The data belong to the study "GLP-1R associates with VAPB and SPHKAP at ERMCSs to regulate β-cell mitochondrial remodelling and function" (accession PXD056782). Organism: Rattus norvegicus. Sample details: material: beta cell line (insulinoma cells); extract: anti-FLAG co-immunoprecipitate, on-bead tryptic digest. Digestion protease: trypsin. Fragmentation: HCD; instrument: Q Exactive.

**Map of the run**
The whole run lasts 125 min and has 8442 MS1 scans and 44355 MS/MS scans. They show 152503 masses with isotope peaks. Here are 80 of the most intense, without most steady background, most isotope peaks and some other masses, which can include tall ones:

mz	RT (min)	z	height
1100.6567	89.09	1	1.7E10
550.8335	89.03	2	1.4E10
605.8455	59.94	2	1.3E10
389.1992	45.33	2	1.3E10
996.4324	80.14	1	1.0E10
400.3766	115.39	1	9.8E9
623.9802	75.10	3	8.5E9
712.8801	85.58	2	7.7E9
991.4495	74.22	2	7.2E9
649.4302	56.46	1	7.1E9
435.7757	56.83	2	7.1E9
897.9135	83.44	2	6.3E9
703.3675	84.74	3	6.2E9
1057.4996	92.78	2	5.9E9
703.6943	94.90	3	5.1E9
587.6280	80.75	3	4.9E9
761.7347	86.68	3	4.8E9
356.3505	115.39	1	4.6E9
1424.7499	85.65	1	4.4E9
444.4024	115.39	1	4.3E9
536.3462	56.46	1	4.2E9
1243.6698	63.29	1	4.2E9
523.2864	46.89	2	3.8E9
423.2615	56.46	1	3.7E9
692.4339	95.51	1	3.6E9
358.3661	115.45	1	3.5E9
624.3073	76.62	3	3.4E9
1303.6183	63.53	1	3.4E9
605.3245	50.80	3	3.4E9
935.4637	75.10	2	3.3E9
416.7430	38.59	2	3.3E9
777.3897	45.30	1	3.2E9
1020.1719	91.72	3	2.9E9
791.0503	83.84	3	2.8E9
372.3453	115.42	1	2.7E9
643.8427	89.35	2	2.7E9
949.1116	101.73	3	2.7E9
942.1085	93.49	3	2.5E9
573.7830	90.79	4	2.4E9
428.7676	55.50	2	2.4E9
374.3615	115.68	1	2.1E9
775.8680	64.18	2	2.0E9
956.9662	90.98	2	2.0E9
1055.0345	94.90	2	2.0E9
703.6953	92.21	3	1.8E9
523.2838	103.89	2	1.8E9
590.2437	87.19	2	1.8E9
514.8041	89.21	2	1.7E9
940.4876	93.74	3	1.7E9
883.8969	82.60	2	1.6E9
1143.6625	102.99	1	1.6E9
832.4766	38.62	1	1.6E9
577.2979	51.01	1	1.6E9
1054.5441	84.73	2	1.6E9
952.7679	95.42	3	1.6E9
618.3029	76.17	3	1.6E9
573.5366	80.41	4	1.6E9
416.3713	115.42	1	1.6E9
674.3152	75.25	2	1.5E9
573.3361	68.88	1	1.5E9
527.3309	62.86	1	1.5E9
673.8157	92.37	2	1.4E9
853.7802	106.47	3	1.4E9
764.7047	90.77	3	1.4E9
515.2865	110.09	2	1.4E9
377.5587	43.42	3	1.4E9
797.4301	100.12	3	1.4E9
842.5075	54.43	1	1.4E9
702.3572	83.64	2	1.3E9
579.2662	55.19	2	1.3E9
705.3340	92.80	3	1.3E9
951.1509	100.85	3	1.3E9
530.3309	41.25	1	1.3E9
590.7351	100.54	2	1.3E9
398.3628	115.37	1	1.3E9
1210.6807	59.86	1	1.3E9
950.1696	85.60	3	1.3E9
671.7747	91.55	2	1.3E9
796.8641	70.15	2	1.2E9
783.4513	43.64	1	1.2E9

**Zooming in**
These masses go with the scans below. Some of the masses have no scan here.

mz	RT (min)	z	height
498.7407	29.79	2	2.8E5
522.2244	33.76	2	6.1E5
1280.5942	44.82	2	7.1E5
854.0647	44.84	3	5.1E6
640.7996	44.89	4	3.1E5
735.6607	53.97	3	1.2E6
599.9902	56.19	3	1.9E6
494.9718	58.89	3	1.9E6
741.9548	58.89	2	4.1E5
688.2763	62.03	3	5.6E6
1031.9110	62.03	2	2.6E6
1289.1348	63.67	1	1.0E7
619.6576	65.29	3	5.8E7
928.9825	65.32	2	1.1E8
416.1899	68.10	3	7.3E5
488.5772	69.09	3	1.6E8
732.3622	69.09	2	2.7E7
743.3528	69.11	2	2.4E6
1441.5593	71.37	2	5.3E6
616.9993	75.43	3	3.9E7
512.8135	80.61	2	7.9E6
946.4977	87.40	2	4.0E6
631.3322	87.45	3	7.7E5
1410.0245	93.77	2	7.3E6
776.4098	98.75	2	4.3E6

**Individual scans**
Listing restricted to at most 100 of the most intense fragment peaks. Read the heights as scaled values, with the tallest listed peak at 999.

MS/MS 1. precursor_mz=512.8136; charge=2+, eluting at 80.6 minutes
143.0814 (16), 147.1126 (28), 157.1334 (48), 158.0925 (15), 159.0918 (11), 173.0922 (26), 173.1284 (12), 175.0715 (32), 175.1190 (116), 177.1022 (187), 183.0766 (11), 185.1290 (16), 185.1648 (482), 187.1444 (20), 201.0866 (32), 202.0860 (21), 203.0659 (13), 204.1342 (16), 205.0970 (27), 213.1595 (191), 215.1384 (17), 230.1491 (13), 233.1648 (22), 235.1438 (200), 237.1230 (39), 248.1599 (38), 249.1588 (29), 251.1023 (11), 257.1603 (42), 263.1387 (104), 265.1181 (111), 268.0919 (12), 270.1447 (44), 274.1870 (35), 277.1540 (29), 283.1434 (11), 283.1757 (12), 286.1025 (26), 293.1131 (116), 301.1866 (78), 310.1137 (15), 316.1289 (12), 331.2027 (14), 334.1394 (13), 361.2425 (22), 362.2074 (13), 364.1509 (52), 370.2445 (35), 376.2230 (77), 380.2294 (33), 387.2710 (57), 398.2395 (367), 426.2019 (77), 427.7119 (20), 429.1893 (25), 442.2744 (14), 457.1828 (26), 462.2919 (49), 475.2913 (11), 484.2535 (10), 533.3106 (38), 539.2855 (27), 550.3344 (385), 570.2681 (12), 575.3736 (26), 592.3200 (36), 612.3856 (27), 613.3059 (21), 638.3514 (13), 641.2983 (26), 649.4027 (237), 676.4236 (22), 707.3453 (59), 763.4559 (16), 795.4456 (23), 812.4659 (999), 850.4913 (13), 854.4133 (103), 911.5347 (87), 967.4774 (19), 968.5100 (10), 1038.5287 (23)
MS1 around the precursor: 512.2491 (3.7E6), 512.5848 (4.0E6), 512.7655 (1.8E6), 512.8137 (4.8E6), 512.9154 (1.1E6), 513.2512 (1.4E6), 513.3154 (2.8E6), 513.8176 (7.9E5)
Peptide: LVYVYLVR
Match confidence: very high
Peak labels:
  812.4659 y6
  185.1648 a2
  550.3344 y4
  649.4027 y5
  235.1438 int(VY-CO)
  213.1595 b2
  175.1190 y1
  263.1387 int(VY)
  911.5347 y7
  426.2019 int(YVY)
  376.2230 b3
  387.2710 y3
  257.1603 y2-NH3
  533.3106 y4-NH3
  274.1870 y2
  370.2445 y3-NH3
  277.1540 int(YL)
  249.1588 int(YL-CO)
  539.2855 int(YVYL)
  795.4456 y6-NH3
  158.0925 y1-NH3
  362.2074 int(VYV)
  638.3514 b5
  475.2913 b4
Probably co-isolated: DSTYSMSSTLTLTK (3+, m/z 512.25): y1 147.1126, b2 203.0659, y2 248.1599, y3 361.2425, y4 462.2919, y5 575.3736, y6 676.4236, y7 763.4559, y8 850.4913

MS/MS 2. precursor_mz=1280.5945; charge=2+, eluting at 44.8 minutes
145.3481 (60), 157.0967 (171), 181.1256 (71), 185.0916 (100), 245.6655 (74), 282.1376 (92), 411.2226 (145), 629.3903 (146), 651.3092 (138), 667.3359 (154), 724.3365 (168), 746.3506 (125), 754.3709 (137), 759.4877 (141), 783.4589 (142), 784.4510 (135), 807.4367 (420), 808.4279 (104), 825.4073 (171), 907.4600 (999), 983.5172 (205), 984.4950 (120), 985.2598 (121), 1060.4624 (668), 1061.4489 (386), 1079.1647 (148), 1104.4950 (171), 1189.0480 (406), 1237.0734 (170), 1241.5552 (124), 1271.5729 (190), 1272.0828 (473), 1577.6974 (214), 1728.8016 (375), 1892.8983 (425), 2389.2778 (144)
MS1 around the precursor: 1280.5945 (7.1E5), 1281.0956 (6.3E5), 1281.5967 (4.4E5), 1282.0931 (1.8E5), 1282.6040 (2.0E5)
Peptide: SPPATGSAYGSSQKEESAASGGAAYTK
Match confidence: high
Peak labels:
  1272.0828 precursor-NH3++
  1728.8016 y18
  1577.6974 b16
  1271.5729 precursor-H2O++
  825.4073 y9
  1104.4950 y23++
  157.0967 a2
  1237.0734 y26++
  667.3359 y7
  411.2226 y3
  651.3092 b8-H2O
  754.3709 y8
  1241.5552 y13
  185.0916 b2

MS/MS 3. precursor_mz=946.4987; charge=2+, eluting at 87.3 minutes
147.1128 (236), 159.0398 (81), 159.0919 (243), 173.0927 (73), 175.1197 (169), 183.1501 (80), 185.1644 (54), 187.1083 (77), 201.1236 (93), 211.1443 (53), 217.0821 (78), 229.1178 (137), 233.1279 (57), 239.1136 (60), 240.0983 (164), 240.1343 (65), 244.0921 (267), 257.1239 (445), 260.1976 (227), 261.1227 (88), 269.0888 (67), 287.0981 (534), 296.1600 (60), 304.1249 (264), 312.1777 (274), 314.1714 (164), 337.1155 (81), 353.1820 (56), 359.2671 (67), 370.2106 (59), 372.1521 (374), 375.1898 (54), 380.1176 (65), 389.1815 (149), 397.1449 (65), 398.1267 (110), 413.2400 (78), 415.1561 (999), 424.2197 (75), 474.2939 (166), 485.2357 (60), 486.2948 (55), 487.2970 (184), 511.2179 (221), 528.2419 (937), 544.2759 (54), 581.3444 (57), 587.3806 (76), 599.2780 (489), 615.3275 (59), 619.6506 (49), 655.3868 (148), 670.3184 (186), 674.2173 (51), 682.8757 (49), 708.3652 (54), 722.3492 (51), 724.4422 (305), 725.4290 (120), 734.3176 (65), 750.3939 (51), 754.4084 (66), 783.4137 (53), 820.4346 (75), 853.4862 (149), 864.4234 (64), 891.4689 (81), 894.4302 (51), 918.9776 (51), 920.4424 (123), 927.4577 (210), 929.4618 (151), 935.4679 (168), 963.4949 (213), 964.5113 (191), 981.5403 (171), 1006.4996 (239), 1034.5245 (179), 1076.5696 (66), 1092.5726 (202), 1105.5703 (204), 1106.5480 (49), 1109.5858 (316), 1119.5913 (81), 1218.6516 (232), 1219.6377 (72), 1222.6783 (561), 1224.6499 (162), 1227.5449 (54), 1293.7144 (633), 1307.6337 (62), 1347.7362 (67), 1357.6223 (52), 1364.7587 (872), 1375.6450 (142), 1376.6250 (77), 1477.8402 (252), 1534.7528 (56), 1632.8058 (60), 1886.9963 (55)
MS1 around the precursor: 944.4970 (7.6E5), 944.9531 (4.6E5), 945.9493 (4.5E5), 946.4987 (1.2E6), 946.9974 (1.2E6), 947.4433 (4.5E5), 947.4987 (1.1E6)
Peptide: [+43.0058]-DQQLAALQQEHLDVIK
Match confidence: high
Peak labels:
  415.1561 b3
  528.2419 b4
  1364.7587 y12
  1293.7144 y11
  1222.6783 y10
  287.0981 b2
  599.2780 b5
  257.1239 int(QQ)
  1109.5858 y9
  724.4422 y6
  1477.8402 y13
  147.1128 y1
  260.1976 y2
  511.2179 b4-NH3
  1092.5726 y9-NH3
  964.5113 y8-NH3
  670.3184 b6
  981.5403 y8
  474.2939 y4
  853.4862 y7
  229.1178 int(LD)
  398.1267 b3-NH3
  201.1236 int(LD-CO)
  159.0398 b1
  587.3806 y5
  359.2671 y3
  1347.7362 y12-NH3
  269.0888 b2-H2O
  397.1449 b3-H2O
  1632.8058 b14
  370.2106 int(QQL)
  783.4137 b7
  894.4302 b8-NH3
  682.8757 y12++

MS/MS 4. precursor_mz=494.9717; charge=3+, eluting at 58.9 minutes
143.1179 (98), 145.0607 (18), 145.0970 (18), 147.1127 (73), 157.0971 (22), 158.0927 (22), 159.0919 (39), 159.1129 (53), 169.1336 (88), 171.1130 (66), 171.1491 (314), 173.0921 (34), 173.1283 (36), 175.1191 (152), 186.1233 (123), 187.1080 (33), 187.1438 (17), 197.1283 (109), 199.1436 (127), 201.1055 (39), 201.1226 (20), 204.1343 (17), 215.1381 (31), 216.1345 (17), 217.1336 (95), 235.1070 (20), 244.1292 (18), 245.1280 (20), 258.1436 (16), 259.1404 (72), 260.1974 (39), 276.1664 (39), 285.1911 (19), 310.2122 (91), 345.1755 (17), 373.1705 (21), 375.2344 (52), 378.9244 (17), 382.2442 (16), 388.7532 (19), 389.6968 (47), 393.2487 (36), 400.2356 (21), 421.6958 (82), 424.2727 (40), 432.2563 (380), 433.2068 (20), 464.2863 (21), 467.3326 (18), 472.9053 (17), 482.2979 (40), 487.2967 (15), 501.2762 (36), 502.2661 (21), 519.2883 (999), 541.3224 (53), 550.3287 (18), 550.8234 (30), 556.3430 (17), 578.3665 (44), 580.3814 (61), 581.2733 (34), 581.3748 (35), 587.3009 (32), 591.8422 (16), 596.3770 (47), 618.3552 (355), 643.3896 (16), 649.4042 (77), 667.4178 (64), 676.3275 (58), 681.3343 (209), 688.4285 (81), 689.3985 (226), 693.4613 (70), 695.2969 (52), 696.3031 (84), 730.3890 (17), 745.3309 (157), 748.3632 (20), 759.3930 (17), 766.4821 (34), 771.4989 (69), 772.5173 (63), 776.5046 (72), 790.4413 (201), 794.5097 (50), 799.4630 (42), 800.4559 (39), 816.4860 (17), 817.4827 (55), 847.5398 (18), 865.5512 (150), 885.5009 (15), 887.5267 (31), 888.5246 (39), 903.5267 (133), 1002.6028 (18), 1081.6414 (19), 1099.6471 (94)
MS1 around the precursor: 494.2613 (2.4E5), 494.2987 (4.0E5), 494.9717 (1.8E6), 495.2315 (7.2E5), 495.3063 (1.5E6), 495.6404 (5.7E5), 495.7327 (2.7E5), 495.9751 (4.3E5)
Peptide: VVGKPVLTAVSGVTR
Match confidence: very high
Peak labels:
  519.2883 y5
  432.2563 y4
  618.3552 y6
  171.1491 a2
  689.3985 y7
  790.4413 y8
  175.1191 y1
  865.5512 b9
  903.5267 y9
  199.1436 b2
  186.1233 int(GK)
  197.1283 int(PV)
  143.1179 int(AV-CO)
  1099.6471 y11
  310.2122 int(PVL)
  169.1336 int(PV-CO)
  776.5046 b8-H2O
  259.1404 y2-NH3
  693.4613 b7
  171.1130 int(AV)
  580.3814 b6
  159.1129 int(VS-CO)
  541.3224 y11-H2O++
  375.2344 y3
  794.5097 b8
  482.2979 int(PVLTA)
  424.2727 b9-H2O++
  276.1664 y2
  173.1283 int(VT-CO)
  501.2762 y5-H2O
  173.0921 int(TA)
  187.1080 int(VS)
  215.1381 int(LT)
  157.0971 int(VG)
  158.0927 y1-NH3
  502.2661 y5-NH3
  464.2863 b5-NH3
  201.1226 int(VT)
  1081.6414 y11-H2O
  388.7532 b8-H2O++
  285.1911 int(VGK)
  1002.6028 y10
  145.0970 int(TA-CO)
  244.1292 int(VSG)
  145.0607 int(SG)
  550.3287 y11++
  847.5398 b9-H2O
  345.1755 int(SGVT)
  187.1438 int(LT-CO)
  382.2442 int(VGKP)
  258.1436 int(AVS)

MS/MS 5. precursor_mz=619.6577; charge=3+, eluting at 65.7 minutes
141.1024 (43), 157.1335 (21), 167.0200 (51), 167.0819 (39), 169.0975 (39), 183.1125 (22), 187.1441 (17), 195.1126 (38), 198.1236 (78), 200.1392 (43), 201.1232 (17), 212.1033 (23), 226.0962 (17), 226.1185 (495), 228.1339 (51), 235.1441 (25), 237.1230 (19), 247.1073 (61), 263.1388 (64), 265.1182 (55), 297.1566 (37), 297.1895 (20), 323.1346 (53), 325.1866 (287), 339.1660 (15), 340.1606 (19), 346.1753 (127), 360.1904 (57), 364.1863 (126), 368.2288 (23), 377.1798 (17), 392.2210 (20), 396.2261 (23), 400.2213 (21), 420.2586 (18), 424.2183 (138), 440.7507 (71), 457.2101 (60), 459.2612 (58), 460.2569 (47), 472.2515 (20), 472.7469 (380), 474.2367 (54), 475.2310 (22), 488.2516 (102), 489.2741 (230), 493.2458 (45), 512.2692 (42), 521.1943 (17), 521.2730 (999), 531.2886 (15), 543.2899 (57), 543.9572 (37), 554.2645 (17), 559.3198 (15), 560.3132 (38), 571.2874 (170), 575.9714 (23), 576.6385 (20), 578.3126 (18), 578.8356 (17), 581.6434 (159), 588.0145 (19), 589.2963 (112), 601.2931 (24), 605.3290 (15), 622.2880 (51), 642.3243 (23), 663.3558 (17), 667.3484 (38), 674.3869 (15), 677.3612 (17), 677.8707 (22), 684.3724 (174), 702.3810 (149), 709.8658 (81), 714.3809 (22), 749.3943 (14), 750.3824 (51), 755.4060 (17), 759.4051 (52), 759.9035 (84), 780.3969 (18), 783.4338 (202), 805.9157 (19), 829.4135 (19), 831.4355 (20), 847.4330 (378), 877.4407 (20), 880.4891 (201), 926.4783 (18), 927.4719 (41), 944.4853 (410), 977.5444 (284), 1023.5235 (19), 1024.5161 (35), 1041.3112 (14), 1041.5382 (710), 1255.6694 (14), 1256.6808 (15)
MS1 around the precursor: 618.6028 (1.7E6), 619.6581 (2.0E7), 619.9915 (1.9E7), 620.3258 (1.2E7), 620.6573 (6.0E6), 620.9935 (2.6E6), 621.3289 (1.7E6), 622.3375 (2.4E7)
Peptide: [+43.0058]-APQVYTIPPPKEQM[+15.9949]AK
Match confidence: high
Peak labels:
  521.2730 y9++
  1041.5382 y9
  226.1185 int(PQ)
  944.4853 y8
  472.7469 y8++
  847.4330 y7
  325.1866 int(PQV)
  977.5444 y9-CH4SO
  489.2741 y9-CH4SO++
  783.4338 y7-CH4SO
  880.4891 y8-CH4SO
  581.6434 y15+++
  702.3810 int(PQVYTI)
  424.2183 y7++
  346.1753 int(VYT-H2O)
  364.1863 int(VYT)
  589.2963 int(PQVYT)
  488.2516 int(PQVY)
  759.9035 y13++ isotope
  709.8658 y12++
  198.1236 int(PQ-CO)
  440.7507 y8-CH4SO++
  263.1388 int(VY)
  247.1073 int(YT-H2O)
  265.1182 int(YT)
  323.1346 b3-NH3
  759.4051 y13++
  622.2880 y5
  750.3824 y6
  228.1339 int(QV)
  493.2458 y4
  200.1392 y2-H2O
  512.2692 y9-H2O++
  195.1126 int(PP)
  1024.5161 y9-NH3
  235.1441 int(VY-CO)
  212.1033 b2
  475.2310 y4-H2O
  677.8707 y12-CH4SO++
  392.2210 y7-CH4SO++
  340.1606 b3
  1023.5235 y9-H2O
  237.1230 int(YT-CO)
  420.2586 int(PPPK)
  926.4783 y8-H2O
  677.3612 int(PPPKEQ)
  201.1232 y2-NH3
  1256.6808 y11 isotope
  1255.6694 y11

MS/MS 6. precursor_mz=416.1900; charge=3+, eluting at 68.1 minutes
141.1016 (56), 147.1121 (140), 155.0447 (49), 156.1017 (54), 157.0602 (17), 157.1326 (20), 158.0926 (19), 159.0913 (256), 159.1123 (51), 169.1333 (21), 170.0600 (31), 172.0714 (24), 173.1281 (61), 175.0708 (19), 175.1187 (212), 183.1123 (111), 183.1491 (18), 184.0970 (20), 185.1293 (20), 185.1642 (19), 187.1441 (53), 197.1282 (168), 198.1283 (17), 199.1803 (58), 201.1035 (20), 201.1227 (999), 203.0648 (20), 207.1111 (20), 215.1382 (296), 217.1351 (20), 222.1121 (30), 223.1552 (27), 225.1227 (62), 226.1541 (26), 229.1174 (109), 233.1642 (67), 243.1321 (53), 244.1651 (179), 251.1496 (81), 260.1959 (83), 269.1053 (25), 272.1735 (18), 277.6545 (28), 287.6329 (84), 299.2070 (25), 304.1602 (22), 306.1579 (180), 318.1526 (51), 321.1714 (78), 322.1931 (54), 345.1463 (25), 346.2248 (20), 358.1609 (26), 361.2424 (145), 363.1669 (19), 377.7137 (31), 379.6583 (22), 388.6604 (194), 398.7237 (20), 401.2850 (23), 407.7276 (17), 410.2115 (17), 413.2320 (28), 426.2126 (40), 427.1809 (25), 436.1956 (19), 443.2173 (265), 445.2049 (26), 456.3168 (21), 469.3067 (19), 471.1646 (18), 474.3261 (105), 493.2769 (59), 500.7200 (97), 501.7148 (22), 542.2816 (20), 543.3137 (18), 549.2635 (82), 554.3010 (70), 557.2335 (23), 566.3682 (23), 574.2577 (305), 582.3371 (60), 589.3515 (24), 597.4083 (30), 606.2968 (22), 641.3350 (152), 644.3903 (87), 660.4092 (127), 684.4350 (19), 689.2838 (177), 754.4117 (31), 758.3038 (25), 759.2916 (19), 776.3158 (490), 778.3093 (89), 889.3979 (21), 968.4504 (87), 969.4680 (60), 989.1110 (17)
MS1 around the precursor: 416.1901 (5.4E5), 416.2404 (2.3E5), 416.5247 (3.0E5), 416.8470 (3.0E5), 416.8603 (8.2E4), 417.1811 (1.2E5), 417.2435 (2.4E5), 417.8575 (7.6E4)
Peptide: DLELSDMHMR
Match confidence: very high
Peak labels:
  201.1227 a2
  776.3158 y6
  574.2577 y4
  215.1382 int(LE-CO)
  443.2173 y3
  175.1187 y1
  388.6604 y6++
  306.1579 y2
  689.2838 y5
  229.1174 b2
  500.7200 y8-H2O++
  287.6329 y4++
  225.1227 int(LE-H2O)
  243.1321 int(LE)
  222.1121 y3++
  358.1609 b3
  445.2049 y7++
  269.1053 int(MH)
  758.3038 y6-H2O
  345.1463 y5++
  557.2335 y4-NH3
  379.6583 y6-H2O++
  889.3979 y7
  203.0648 int(SD)
  158.0926 y1-NH3
  175.0708 int(SD-CO)
  436.1956 y7-H2O++
  759.2916 y6-NH3
  471.1646 int(SDMH)

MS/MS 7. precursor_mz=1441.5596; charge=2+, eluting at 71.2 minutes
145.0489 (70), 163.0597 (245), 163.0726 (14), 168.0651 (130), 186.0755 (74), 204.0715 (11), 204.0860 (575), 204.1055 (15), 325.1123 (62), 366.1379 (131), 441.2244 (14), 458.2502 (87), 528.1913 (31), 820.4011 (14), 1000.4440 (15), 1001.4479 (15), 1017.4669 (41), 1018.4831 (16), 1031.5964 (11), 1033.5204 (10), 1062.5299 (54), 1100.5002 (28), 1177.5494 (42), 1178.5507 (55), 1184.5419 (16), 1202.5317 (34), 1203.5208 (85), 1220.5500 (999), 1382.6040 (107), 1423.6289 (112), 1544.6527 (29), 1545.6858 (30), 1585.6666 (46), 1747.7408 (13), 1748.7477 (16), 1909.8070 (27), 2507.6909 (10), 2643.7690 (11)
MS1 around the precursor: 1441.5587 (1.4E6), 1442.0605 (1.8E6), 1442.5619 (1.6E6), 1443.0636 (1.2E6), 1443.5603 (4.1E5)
Peptide: unknown

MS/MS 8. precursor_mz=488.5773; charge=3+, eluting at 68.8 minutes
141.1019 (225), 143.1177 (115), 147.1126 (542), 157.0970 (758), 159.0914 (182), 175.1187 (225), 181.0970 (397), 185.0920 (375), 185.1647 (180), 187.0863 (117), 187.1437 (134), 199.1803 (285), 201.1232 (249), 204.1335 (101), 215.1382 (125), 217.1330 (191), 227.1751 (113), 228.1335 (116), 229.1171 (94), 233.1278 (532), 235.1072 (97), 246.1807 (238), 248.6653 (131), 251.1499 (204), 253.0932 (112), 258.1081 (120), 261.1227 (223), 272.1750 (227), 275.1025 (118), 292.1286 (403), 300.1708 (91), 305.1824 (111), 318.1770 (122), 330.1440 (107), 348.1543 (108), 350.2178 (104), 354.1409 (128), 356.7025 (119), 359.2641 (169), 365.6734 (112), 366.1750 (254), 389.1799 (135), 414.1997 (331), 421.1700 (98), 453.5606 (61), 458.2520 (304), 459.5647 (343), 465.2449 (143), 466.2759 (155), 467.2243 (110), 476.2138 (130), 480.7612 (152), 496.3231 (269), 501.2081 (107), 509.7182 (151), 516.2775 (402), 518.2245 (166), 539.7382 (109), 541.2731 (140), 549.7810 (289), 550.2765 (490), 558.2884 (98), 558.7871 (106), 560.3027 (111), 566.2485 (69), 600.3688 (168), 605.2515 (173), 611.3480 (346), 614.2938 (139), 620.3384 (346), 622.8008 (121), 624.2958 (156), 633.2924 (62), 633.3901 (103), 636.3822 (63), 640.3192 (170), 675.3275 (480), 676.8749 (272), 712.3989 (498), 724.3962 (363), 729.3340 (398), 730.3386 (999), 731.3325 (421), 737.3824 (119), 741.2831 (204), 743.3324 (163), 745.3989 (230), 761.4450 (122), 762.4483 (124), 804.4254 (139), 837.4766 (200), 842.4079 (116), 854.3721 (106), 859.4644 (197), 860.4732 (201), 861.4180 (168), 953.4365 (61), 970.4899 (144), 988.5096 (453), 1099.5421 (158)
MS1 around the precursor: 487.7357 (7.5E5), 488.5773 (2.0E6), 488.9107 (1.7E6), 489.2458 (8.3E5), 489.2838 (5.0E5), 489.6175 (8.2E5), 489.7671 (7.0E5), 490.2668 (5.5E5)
Peptide: SPYQEFTDHLVK
Match confidence: very high
Peak labels:
  157.0970 a2
  147.1126 y1
  712.3989 y6
  550.2765 y9-NH3++
  988.5096 y8
  185.0920 b2
  611.3480 y5
  459.5647 y11+++
  549.7810 y9-H2O++
  496.3231 y4
  366.1750 int(DHL)
  246.1807 y2
  860.4732 y7 isotope
  859.4644 y7
  605.2515 b5
  640.3192 y10++
  359.2641 y3
  518.2245 int(PYQE)
  1099.5421 y9-NH3
  970.4899 y8-H2O
  465.2449 int(DHLV)
  389.1799 int(PYQ)
  248.6653 y4++
  476.2138 b4
  354.1409 int(TDH)
  356.7025 y6++
  467.2243 int(TDHL)
  348.1543 b3
  501.2081 int(FTDH)
  330.1440 b3-H2O
  558.7871 y9++
  350.2178 int(HLV)
  421.1700 int(YQE)

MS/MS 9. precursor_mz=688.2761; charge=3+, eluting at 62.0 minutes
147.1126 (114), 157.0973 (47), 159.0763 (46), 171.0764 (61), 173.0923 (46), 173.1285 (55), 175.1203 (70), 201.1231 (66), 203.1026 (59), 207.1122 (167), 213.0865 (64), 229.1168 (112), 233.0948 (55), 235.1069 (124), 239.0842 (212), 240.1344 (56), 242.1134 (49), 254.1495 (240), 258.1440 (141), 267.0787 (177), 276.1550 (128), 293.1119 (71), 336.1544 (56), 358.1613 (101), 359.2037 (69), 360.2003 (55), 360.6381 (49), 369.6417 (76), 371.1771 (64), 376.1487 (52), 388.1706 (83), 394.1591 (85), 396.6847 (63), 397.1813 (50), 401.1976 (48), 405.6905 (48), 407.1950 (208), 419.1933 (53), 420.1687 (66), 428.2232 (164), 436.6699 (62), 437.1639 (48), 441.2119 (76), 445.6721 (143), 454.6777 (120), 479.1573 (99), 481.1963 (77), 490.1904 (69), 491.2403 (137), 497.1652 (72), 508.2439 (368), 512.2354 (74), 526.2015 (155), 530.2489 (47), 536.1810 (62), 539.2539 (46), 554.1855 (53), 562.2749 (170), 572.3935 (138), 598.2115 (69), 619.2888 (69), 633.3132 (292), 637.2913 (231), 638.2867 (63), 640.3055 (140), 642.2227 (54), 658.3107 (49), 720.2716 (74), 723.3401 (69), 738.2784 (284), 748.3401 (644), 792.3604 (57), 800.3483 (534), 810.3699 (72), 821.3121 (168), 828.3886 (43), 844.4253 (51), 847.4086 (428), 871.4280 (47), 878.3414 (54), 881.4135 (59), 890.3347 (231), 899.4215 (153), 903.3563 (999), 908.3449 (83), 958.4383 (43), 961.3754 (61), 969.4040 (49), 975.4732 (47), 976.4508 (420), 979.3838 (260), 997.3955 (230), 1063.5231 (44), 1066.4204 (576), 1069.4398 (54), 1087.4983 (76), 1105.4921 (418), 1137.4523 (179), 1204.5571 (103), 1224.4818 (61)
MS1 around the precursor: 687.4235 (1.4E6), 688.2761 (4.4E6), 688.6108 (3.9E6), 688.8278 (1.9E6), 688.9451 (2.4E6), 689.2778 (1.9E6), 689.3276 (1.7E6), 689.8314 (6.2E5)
Peptide: TTRS[+79.9663]PDTSAYCYETMEK
Match confidence: very high
Peak labels:
  903.3563 y7
  1066.4204 y8
  800.3483 y6
  508.2439 y4
  738.2784 b6
  979.3838 b9-H2O
  637.2913 y5
  997.3955 b9
  239.0842 int(YC-CO)
  407.1950 y3
  1137.4523 y9
  267.0787 int(YC)
  821.3121 b7-H2O
  207.1122 int(AY-CO)
  428.2232 b4-H3PO4
  526.2015 b4
  899.4215 b9-H3PO4
  258.1440 y2-H2O
  640.3055 b6-H3PO4
  276.1550 y2
  235.1069 int(AY)
  454.6777 b8-H2O++
  147.1126 y1
  394.1591 int(YET)
  908.3449 b8-H2O
  369.6417 b6++
  720.2716 b6-H2O
  293.1119 int(YE)
  359.2037 b3
  420.1687 b7++
  371.1771 b7-H3PO4++
  213.0865 int(PD)
  1224.4818 y10
  203.1026 b2
  233.0948 int(TM)
  376.1487 int(YET-H2O)
  969.4040 a9
  360.6381 b6-H2O++
  159.0763 int(SA)
  828.3886 b8-H3PO4

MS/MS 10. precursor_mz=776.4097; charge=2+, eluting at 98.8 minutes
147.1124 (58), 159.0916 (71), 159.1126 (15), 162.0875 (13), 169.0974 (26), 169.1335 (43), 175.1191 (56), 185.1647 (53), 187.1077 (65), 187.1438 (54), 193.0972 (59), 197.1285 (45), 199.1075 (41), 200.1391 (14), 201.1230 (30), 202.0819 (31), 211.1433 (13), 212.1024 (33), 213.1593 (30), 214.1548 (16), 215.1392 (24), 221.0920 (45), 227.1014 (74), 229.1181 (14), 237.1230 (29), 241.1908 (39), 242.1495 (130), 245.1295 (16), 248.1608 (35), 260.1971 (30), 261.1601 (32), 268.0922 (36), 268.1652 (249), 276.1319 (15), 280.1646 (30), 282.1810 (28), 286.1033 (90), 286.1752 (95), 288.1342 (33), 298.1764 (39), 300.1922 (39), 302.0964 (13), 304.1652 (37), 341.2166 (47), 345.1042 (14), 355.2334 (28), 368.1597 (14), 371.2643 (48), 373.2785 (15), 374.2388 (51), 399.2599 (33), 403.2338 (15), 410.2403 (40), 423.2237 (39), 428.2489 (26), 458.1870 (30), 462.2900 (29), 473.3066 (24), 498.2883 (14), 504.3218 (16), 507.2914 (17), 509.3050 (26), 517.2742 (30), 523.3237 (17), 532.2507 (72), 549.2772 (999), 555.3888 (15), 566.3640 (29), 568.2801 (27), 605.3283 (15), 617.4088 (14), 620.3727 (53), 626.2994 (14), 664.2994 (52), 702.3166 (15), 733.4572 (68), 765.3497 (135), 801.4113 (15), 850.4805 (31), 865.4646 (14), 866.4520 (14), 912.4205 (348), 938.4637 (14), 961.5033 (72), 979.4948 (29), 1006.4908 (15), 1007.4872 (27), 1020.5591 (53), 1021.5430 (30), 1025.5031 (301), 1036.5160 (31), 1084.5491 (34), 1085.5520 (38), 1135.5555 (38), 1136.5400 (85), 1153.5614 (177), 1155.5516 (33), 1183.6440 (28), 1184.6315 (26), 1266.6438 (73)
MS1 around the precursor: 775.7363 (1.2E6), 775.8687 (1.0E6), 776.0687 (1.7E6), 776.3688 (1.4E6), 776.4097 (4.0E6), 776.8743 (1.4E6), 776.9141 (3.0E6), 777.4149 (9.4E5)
Peptide: VSVIQLFTDPNYR
Match confidence: very high
Peak labels:
  549.2772 y4
  912.4205 y7
  1025.5031 y8
  268.1652 b3-H2O
  1153.5614 y9
  765.3497 y6
  242.1495 int(IQ)
  286.1752 b3
  1136.5400 y9-NH3
  1266.6438 y10
  532.2507 y4-NH3
  187.1077 b2
  175.1191 y1
  185.1647 int(VI-CO)
  664.2994 y5
  371.2643 a4
  341.2166 int(VIQ)
  300.1922 int(SVI)
  1135.5555 y9-H2O
  212.1024 int(PN)
  399.2599 b4
  261.1601 int(LF)
  213.1593 int(VI)
  282.1810 int(SVI-H2O)
  355.2334 int(IQL)
  568.2801 y9-H2O++
  1007.4872 y8-H2O
  428.2489 int(SVIQ)
  169.0974 b2-H2O
  509.3050 b5-H2O
  214.1548 int(IQ-CO)
  159.1126 a2

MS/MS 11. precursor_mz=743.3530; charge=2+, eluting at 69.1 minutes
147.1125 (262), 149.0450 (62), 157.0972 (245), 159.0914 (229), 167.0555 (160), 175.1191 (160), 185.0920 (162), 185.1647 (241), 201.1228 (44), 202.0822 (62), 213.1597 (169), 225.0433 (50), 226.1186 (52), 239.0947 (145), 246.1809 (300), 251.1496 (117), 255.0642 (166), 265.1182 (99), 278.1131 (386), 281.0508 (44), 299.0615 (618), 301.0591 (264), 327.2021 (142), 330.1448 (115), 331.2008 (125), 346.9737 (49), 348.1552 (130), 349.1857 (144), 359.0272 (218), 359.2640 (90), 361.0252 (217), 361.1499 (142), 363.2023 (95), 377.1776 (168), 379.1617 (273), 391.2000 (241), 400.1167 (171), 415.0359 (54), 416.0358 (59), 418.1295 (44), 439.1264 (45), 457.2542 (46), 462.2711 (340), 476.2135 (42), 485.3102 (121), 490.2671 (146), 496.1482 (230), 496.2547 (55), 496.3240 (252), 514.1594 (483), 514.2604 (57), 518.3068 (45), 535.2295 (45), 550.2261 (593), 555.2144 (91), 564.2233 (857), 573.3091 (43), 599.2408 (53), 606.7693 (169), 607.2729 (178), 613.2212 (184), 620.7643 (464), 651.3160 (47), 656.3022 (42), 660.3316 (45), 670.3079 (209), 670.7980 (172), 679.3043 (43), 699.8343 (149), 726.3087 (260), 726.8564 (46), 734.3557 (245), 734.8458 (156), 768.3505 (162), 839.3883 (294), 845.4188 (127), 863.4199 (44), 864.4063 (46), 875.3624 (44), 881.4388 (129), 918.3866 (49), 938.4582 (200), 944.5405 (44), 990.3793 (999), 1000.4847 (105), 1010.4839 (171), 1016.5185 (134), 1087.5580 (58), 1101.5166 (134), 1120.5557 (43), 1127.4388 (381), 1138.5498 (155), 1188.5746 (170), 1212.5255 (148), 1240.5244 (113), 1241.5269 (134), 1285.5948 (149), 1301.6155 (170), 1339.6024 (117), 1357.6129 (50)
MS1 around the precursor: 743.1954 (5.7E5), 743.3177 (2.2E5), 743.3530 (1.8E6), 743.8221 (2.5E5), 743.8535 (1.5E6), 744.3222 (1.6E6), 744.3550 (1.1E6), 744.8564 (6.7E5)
Compared with scan 8, this peptide measures about 21.98 Da heavier. Recurring here: scan 8's b2, b3, b4, y1, y2, y3 and y4. Moved by the same mass, divided by the ion's charge: scan 8's y8 to 1010.4839, y10++ to 651.3160.
Peptide: SPYQEFTDHLVK and a sodium ion in place of a proton (+21.982 Da), position not fixed by the fragments
Match confidence: high
Peak labels:
  990.3793 b8
  564.2233 b9++
  620.7643 b10++
  1127.4388 b9
  246.1809 y2
  147.1125 y1
  496.3240 y4
  157.0972 a2
  1010.4839 y8
  1301.6155 y10
  185.0920 b2
  734.8458 precursor-NH3++
  1138.5498 y9
  699.8343 y11++
  1212.5255 a10
  1241.5269 b10 isotope
  348.1552 b3
  1339.6024 b11
  330.1448 b3-H2O
  1240.5244 b10
  555.2144 b9-H2O++
  359.2640 y3
  651.3160 y10++
  476.2135 b4

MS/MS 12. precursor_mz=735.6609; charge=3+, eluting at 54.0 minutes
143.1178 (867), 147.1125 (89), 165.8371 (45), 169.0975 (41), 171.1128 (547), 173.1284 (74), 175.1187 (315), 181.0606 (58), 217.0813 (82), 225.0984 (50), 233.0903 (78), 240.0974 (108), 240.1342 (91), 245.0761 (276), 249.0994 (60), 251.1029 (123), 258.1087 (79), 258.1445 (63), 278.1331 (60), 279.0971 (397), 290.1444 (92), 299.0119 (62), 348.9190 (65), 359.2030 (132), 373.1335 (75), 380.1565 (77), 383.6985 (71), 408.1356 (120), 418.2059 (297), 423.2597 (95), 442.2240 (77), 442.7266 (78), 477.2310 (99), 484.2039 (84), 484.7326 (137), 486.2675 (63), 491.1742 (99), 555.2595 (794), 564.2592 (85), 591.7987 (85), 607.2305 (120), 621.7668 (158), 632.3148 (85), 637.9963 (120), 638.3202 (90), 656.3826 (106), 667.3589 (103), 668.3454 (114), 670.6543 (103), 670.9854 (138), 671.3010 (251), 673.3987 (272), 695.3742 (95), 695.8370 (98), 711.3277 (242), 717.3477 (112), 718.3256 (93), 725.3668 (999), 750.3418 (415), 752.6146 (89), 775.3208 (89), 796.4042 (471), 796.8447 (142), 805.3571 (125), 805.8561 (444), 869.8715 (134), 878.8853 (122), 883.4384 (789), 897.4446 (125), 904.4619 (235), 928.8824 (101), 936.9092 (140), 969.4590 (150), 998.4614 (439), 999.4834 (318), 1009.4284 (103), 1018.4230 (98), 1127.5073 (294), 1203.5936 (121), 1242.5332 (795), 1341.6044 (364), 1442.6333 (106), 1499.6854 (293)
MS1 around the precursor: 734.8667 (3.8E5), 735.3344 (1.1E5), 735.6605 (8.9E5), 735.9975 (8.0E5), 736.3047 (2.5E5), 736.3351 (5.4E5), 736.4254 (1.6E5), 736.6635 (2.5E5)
Peptide: AVYDEQGTVDEDSAGLHQDR
Match confidence: very high
Peak labels:
  725.3668 y6
  143.1178 a2
  1242.5332 y11
  555.2595 y4
  883.4384 y8
  171.1128 b2
  796.4042 y7
  805.8561 y15-NH3++
  998.4614 y9
  750.3418 y14++
  279.0971 int(YD)
  1341.6044 y12
  175.1187 y1
  418.2059 y3
  1127.5073 y10
  1499.6854 y14
  245.0761 int(DE)
  671.3010 y12++
  621.7668 y11++
  869.8715 y16-H2O++
  805.3571 y15-H2O++
  251.1029 int(YD-CO)
  878.8853 y16++
  668.3454 y5
  240.0974 int(EQ-H2O)
  1442.6333 y13
  1009.4284 y18-NH3++
  290.1444 y2
  240.1342 int(GTV-H2O)
  564.2592 y10++
  217.0813 int(DE-CO)
  258.1087 int(EQ)
  442.7266 y8++ isotope
  442.2240 y8++
  373.1335 int(DEQ)
  258.1445 int(GTV)
  278.1331 y4++

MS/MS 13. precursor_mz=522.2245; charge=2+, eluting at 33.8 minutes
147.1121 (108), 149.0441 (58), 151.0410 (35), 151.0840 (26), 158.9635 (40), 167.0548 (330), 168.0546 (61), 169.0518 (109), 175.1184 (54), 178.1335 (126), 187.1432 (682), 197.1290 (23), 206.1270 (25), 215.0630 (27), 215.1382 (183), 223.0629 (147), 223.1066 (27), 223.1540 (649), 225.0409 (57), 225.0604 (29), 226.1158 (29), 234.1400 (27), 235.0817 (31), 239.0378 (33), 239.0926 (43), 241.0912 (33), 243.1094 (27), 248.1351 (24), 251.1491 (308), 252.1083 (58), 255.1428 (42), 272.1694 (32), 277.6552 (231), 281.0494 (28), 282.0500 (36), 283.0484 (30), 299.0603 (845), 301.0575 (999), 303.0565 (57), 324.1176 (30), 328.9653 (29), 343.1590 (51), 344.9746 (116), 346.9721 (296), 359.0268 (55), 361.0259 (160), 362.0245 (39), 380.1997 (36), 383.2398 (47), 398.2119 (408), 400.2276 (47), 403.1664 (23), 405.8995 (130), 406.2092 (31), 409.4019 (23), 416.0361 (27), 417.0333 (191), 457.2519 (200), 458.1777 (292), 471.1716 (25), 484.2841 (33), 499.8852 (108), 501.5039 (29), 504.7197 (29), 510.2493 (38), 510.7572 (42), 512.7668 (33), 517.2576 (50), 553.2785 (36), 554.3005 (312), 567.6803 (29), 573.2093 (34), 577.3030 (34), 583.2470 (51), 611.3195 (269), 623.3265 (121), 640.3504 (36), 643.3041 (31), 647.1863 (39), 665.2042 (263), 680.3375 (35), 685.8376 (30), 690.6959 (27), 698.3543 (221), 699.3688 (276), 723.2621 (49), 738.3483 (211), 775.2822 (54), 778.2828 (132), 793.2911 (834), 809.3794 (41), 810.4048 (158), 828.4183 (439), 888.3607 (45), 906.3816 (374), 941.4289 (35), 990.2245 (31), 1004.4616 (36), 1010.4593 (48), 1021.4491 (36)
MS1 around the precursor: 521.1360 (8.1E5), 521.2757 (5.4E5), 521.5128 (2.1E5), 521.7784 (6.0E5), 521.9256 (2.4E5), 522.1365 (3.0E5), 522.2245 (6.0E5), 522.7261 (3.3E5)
Peptide: HIGYDDSSK + a sodium ion in place of a proton (+21.982 Da) (site open)
Match confidence: high
Peak labels:
  793.2911 y7
  223.1540 a2
  906.3816 y8
  251.1491 b2
  458.1777 y4
  147.1121 y1
  775.2822 y7-H2O
  723.2621 b6
  888.3607 y8-H2O
  573.2093 y5
  234.1400 y2

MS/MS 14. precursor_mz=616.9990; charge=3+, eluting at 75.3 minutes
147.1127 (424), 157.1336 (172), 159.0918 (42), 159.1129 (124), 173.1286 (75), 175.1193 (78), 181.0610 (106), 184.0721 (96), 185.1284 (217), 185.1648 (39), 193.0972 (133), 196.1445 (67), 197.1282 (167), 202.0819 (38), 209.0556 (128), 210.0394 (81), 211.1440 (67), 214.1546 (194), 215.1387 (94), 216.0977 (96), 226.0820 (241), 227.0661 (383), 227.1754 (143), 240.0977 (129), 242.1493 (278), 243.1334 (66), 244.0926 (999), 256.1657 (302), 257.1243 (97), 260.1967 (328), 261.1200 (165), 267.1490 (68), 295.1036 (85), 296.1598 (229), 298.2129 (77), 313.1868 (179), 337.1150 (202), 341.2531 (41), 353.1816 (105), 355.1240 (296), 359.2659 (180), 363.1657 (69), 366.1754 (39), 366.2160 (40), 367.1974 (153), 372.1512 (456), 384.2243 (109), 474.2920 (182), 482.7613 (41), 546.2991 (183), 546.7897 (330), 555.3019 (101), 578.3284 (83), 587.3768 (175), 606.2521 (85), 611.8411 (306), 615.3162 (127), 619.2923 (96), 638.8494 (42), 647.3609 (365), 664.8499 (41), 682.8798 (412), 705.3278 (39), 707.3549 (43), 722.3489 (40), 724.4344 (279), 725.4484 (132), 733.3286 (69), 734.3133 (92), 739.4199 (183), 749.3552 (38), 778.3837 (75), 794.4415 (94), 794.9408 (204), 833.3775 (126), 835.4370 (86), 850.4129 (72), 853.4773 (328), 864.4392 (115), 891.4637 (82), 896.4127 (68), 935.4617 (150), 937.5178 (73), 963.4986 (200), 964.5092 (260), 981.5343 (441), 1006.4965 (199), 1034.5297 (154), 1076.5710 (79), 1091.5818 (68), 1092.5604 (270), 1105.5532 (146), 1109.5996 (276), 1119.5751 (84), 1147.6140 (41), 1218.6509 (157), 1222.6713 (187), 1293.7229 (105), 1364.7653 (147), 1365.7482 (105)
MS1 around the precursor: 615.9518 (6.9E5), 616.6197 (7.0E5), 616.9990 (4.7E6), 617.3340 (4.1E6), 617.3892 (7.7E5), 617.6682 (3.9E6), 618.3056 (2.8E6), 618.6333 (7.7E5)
Against scan 3, this peptide measures about 43.01 Da lighter. The peaks in common include scan 3's y6, y7, y8, y9, y10, y11, y12 and y12++. Shifted by that mass: that scan's b2 to 244.0926, b3 to 372.1512.
Peptide: DQQLAALQQEHLDVIK
Match confidence: very high
Peak labels:
  244.0926 b2
  372.1512 b3
  981.5343 y8
  147.1127 y1
  682.8798 y12++
  227.0661 b2-NH3
  647.3609 y11++
  546.7897 y9-NH3++
  853.4773 y7
  260.1967 y2
  611.8411 y10++
  256.1657 int(LAA)
  355.1240 b3-NH3
  724.4344 y6
  242.1493 int(QL)
  1109.5996 y9
  1092.5604 y9-NH3
  964.5092 y8-NH3
  226.0820 b2-H2O
  185.1284 int(LA)
  794.9408 y14-NH3++
  214.1546 int(QL-CO)
  1222.6713 y10
  546.2991 y9-H2O++
  739.4199 y13++
  474.2920 y4
  359.2659 y3
  313.1868 int(QLA)
  587.3768 y5
  157.1336 int(LA-CO)
  1364.7653 y12
  384.2243 int(QLAA)
  1293.7229 y11
  555.3019 y9++
  257.1243 int(QQ)
  216.0977 a2
  794.4415 y14-H2O++
  1091.5818 y9-H2O
  638.8494 y11-NH3++
  341.2531 y3-H2O
  482.7613 y8-NH3++
  366.1754 int(HLD)

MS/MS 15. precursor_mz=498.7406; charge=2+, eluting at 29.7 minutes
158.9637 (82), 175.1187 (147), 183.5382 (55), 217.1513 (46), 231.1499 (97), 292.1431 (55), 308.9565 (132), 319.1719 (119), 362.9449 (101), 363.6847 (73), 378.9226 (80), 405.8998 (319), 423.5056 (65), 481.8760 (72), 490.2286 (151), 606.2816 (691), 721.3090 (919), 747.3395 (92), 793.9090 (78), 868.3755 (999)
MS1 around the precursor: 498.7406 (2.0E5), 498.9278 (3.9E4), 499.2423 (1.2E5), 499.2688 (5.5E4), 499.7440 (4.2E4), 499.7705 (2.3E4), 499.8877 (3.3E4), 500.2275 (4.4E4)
Peptide: KFDGTEGSR
Match confidence: very high
Peak labels:
  868.3755 y8
  721.3090 y7
  606.2816 y6
  490.2286 precursor-NH3++
  175.1187 y1
  319.1719 y3

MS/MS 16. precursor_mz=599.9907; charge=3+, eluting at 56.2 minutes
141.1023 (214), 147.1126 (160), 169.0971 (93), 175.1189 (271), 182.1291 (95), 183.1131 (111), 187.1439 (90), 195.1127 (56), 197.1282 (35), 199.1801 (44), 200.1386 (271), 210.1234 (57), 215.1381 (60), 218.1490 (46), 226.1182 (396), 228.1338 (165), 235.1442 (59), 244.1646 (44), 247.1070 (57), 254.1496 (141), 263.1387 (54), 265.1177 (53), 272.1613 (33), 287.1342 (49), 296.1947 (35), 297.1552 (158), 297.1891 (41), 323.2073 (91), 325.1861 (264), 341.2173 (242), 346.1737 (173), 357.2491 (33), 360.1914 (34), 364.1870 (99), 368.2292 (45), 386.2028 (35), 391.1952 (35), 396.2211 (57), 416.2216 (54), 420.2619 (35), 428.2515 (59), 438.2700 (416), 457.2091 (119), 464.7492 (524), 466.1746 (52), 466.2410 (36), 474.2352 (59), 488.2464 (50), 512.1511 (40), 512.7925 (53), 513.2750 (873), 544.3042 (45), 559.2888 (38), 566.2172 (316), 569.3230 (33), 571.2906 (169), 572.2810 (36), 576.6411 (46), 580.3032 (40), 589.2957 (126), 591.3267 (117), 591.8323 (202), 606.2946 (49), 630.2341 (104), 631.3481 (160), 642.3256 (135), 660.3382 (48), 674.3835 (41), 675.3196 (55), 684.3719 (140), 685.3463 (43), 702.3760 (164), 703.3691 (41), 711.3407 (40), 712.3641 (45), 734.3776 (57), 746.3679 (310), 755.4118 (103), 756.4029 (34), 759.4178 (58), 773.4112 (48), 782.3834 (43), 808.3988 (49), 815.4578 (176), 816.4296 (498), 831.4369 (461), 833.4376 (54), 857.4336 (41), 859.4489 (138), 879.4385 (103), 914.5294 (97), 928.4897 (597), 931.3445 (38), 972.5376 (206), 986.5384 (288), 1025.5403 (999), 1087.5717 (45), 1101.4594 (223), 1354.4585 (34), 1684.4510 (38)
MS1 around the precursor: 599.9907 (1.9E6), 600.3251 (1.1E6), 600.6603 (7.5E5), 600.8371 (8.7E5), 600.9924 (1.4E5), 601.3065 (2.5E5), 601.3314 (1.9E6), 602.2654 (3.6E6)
Peptide: APQVYTIPPPKEQMAK
Match confidence: very high
Peak labels:
  1025.5403 y9
  513.2750 y9++
  928.4897 y8
  464.7492 y8++
  831.4369 y7
  200.1386 y2-H2O
  325.1861 int(PQV)
  141.1023 a2
  346.1737 int(VYT-H2O)
  702.3760 int(PQVYTI)
  147.1126 y1
  297.1552 b3
  642.3256 b6-H2O
  589.2957 int(PQVYT)
  755.4118 b7-H2O
  364.1870 int(VYT)
  169.0971 b2
  323.2073 int(PPK)
  396.2211 b4
  734.3776 y6
  416.2216 y7++
  488.2464 int(PQVY)
  606.2946 y5
  773.4112 b7
  660.3382 b6
  218.1490 y2
  368.2292 a4
  580.3032 int(PPKEQ)
  559.2888 b5
  386.2028 int(KEQ)
  420.2619 int(PPPK)
  391.1952 int(QVY)
Probably co-isolated: LTGLGQSNAALR (2+, m/z 600.84): y1 175.1189, b2 215.1381, b3 272.1613, y6 631.3481, y8 816.4296, y10 986.5384

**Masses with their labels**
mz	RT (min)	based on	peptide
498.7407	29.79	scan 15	KFDGTEGSR
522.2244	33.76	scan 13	HIGYDDSSK with a sodium ion in place of a proton (+21.982 Da) (unlocalised)
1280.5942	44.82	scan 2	SPPATGSAYGSSQKEESAASGGAAYTK
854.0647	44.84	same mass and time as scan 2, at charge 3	SPPATGSAYGSSQKEESAASGGAAYTK
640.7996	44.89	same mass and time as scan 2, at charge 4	SPPATGSAYGSSQKEESAASGGAAYTK
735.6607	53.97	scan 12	AVYDEQGTVDEDSAGLHQDR
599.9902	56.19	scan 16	APQVYTIPPPKEQMAK
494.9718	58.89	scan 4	VVGKPVLTAVSGVTR
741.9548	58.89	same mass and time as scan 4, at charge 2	VVGKPVLTAVSGVTR
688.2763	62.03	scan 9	TTRS[+79.9663]PDTSAYCYETMEK
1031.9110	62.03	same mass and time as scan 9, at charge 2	TTRS[+79.9663]PDTSAYCYETMEK
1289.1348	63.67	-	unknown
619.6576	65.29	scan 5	[+43.0058]-APQVYTIPPPKEQM[+15.9949]AK
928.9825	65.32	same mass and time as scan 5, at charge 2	[+43.0058]-APQVYTIPPPKEQM[+15.9949]AK
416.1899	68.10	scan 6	DLELSDMHMR
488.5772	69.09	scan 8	SPYQEFTDHLVK
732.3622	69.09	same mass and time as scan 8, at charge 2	SPYQEFTDHLVK
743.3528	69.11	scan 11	SPYQEFTDHLVK + a sodium ion in place of a proton (+21.982 Da) (site open)
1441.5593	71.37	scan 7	unknown
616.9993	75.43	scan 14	DQQLAALQQEHLDVIK
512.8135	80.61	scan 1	LVYVYLVR
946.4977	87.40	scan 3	[+43.0058]-DQQLAALQQEHLDVIK
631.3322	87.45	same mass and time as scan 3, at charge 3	[+43.0058]-DQQLAALQQEHLDVIK
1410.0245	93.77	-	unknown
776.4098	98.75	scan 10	VSVIQLFTDPNYR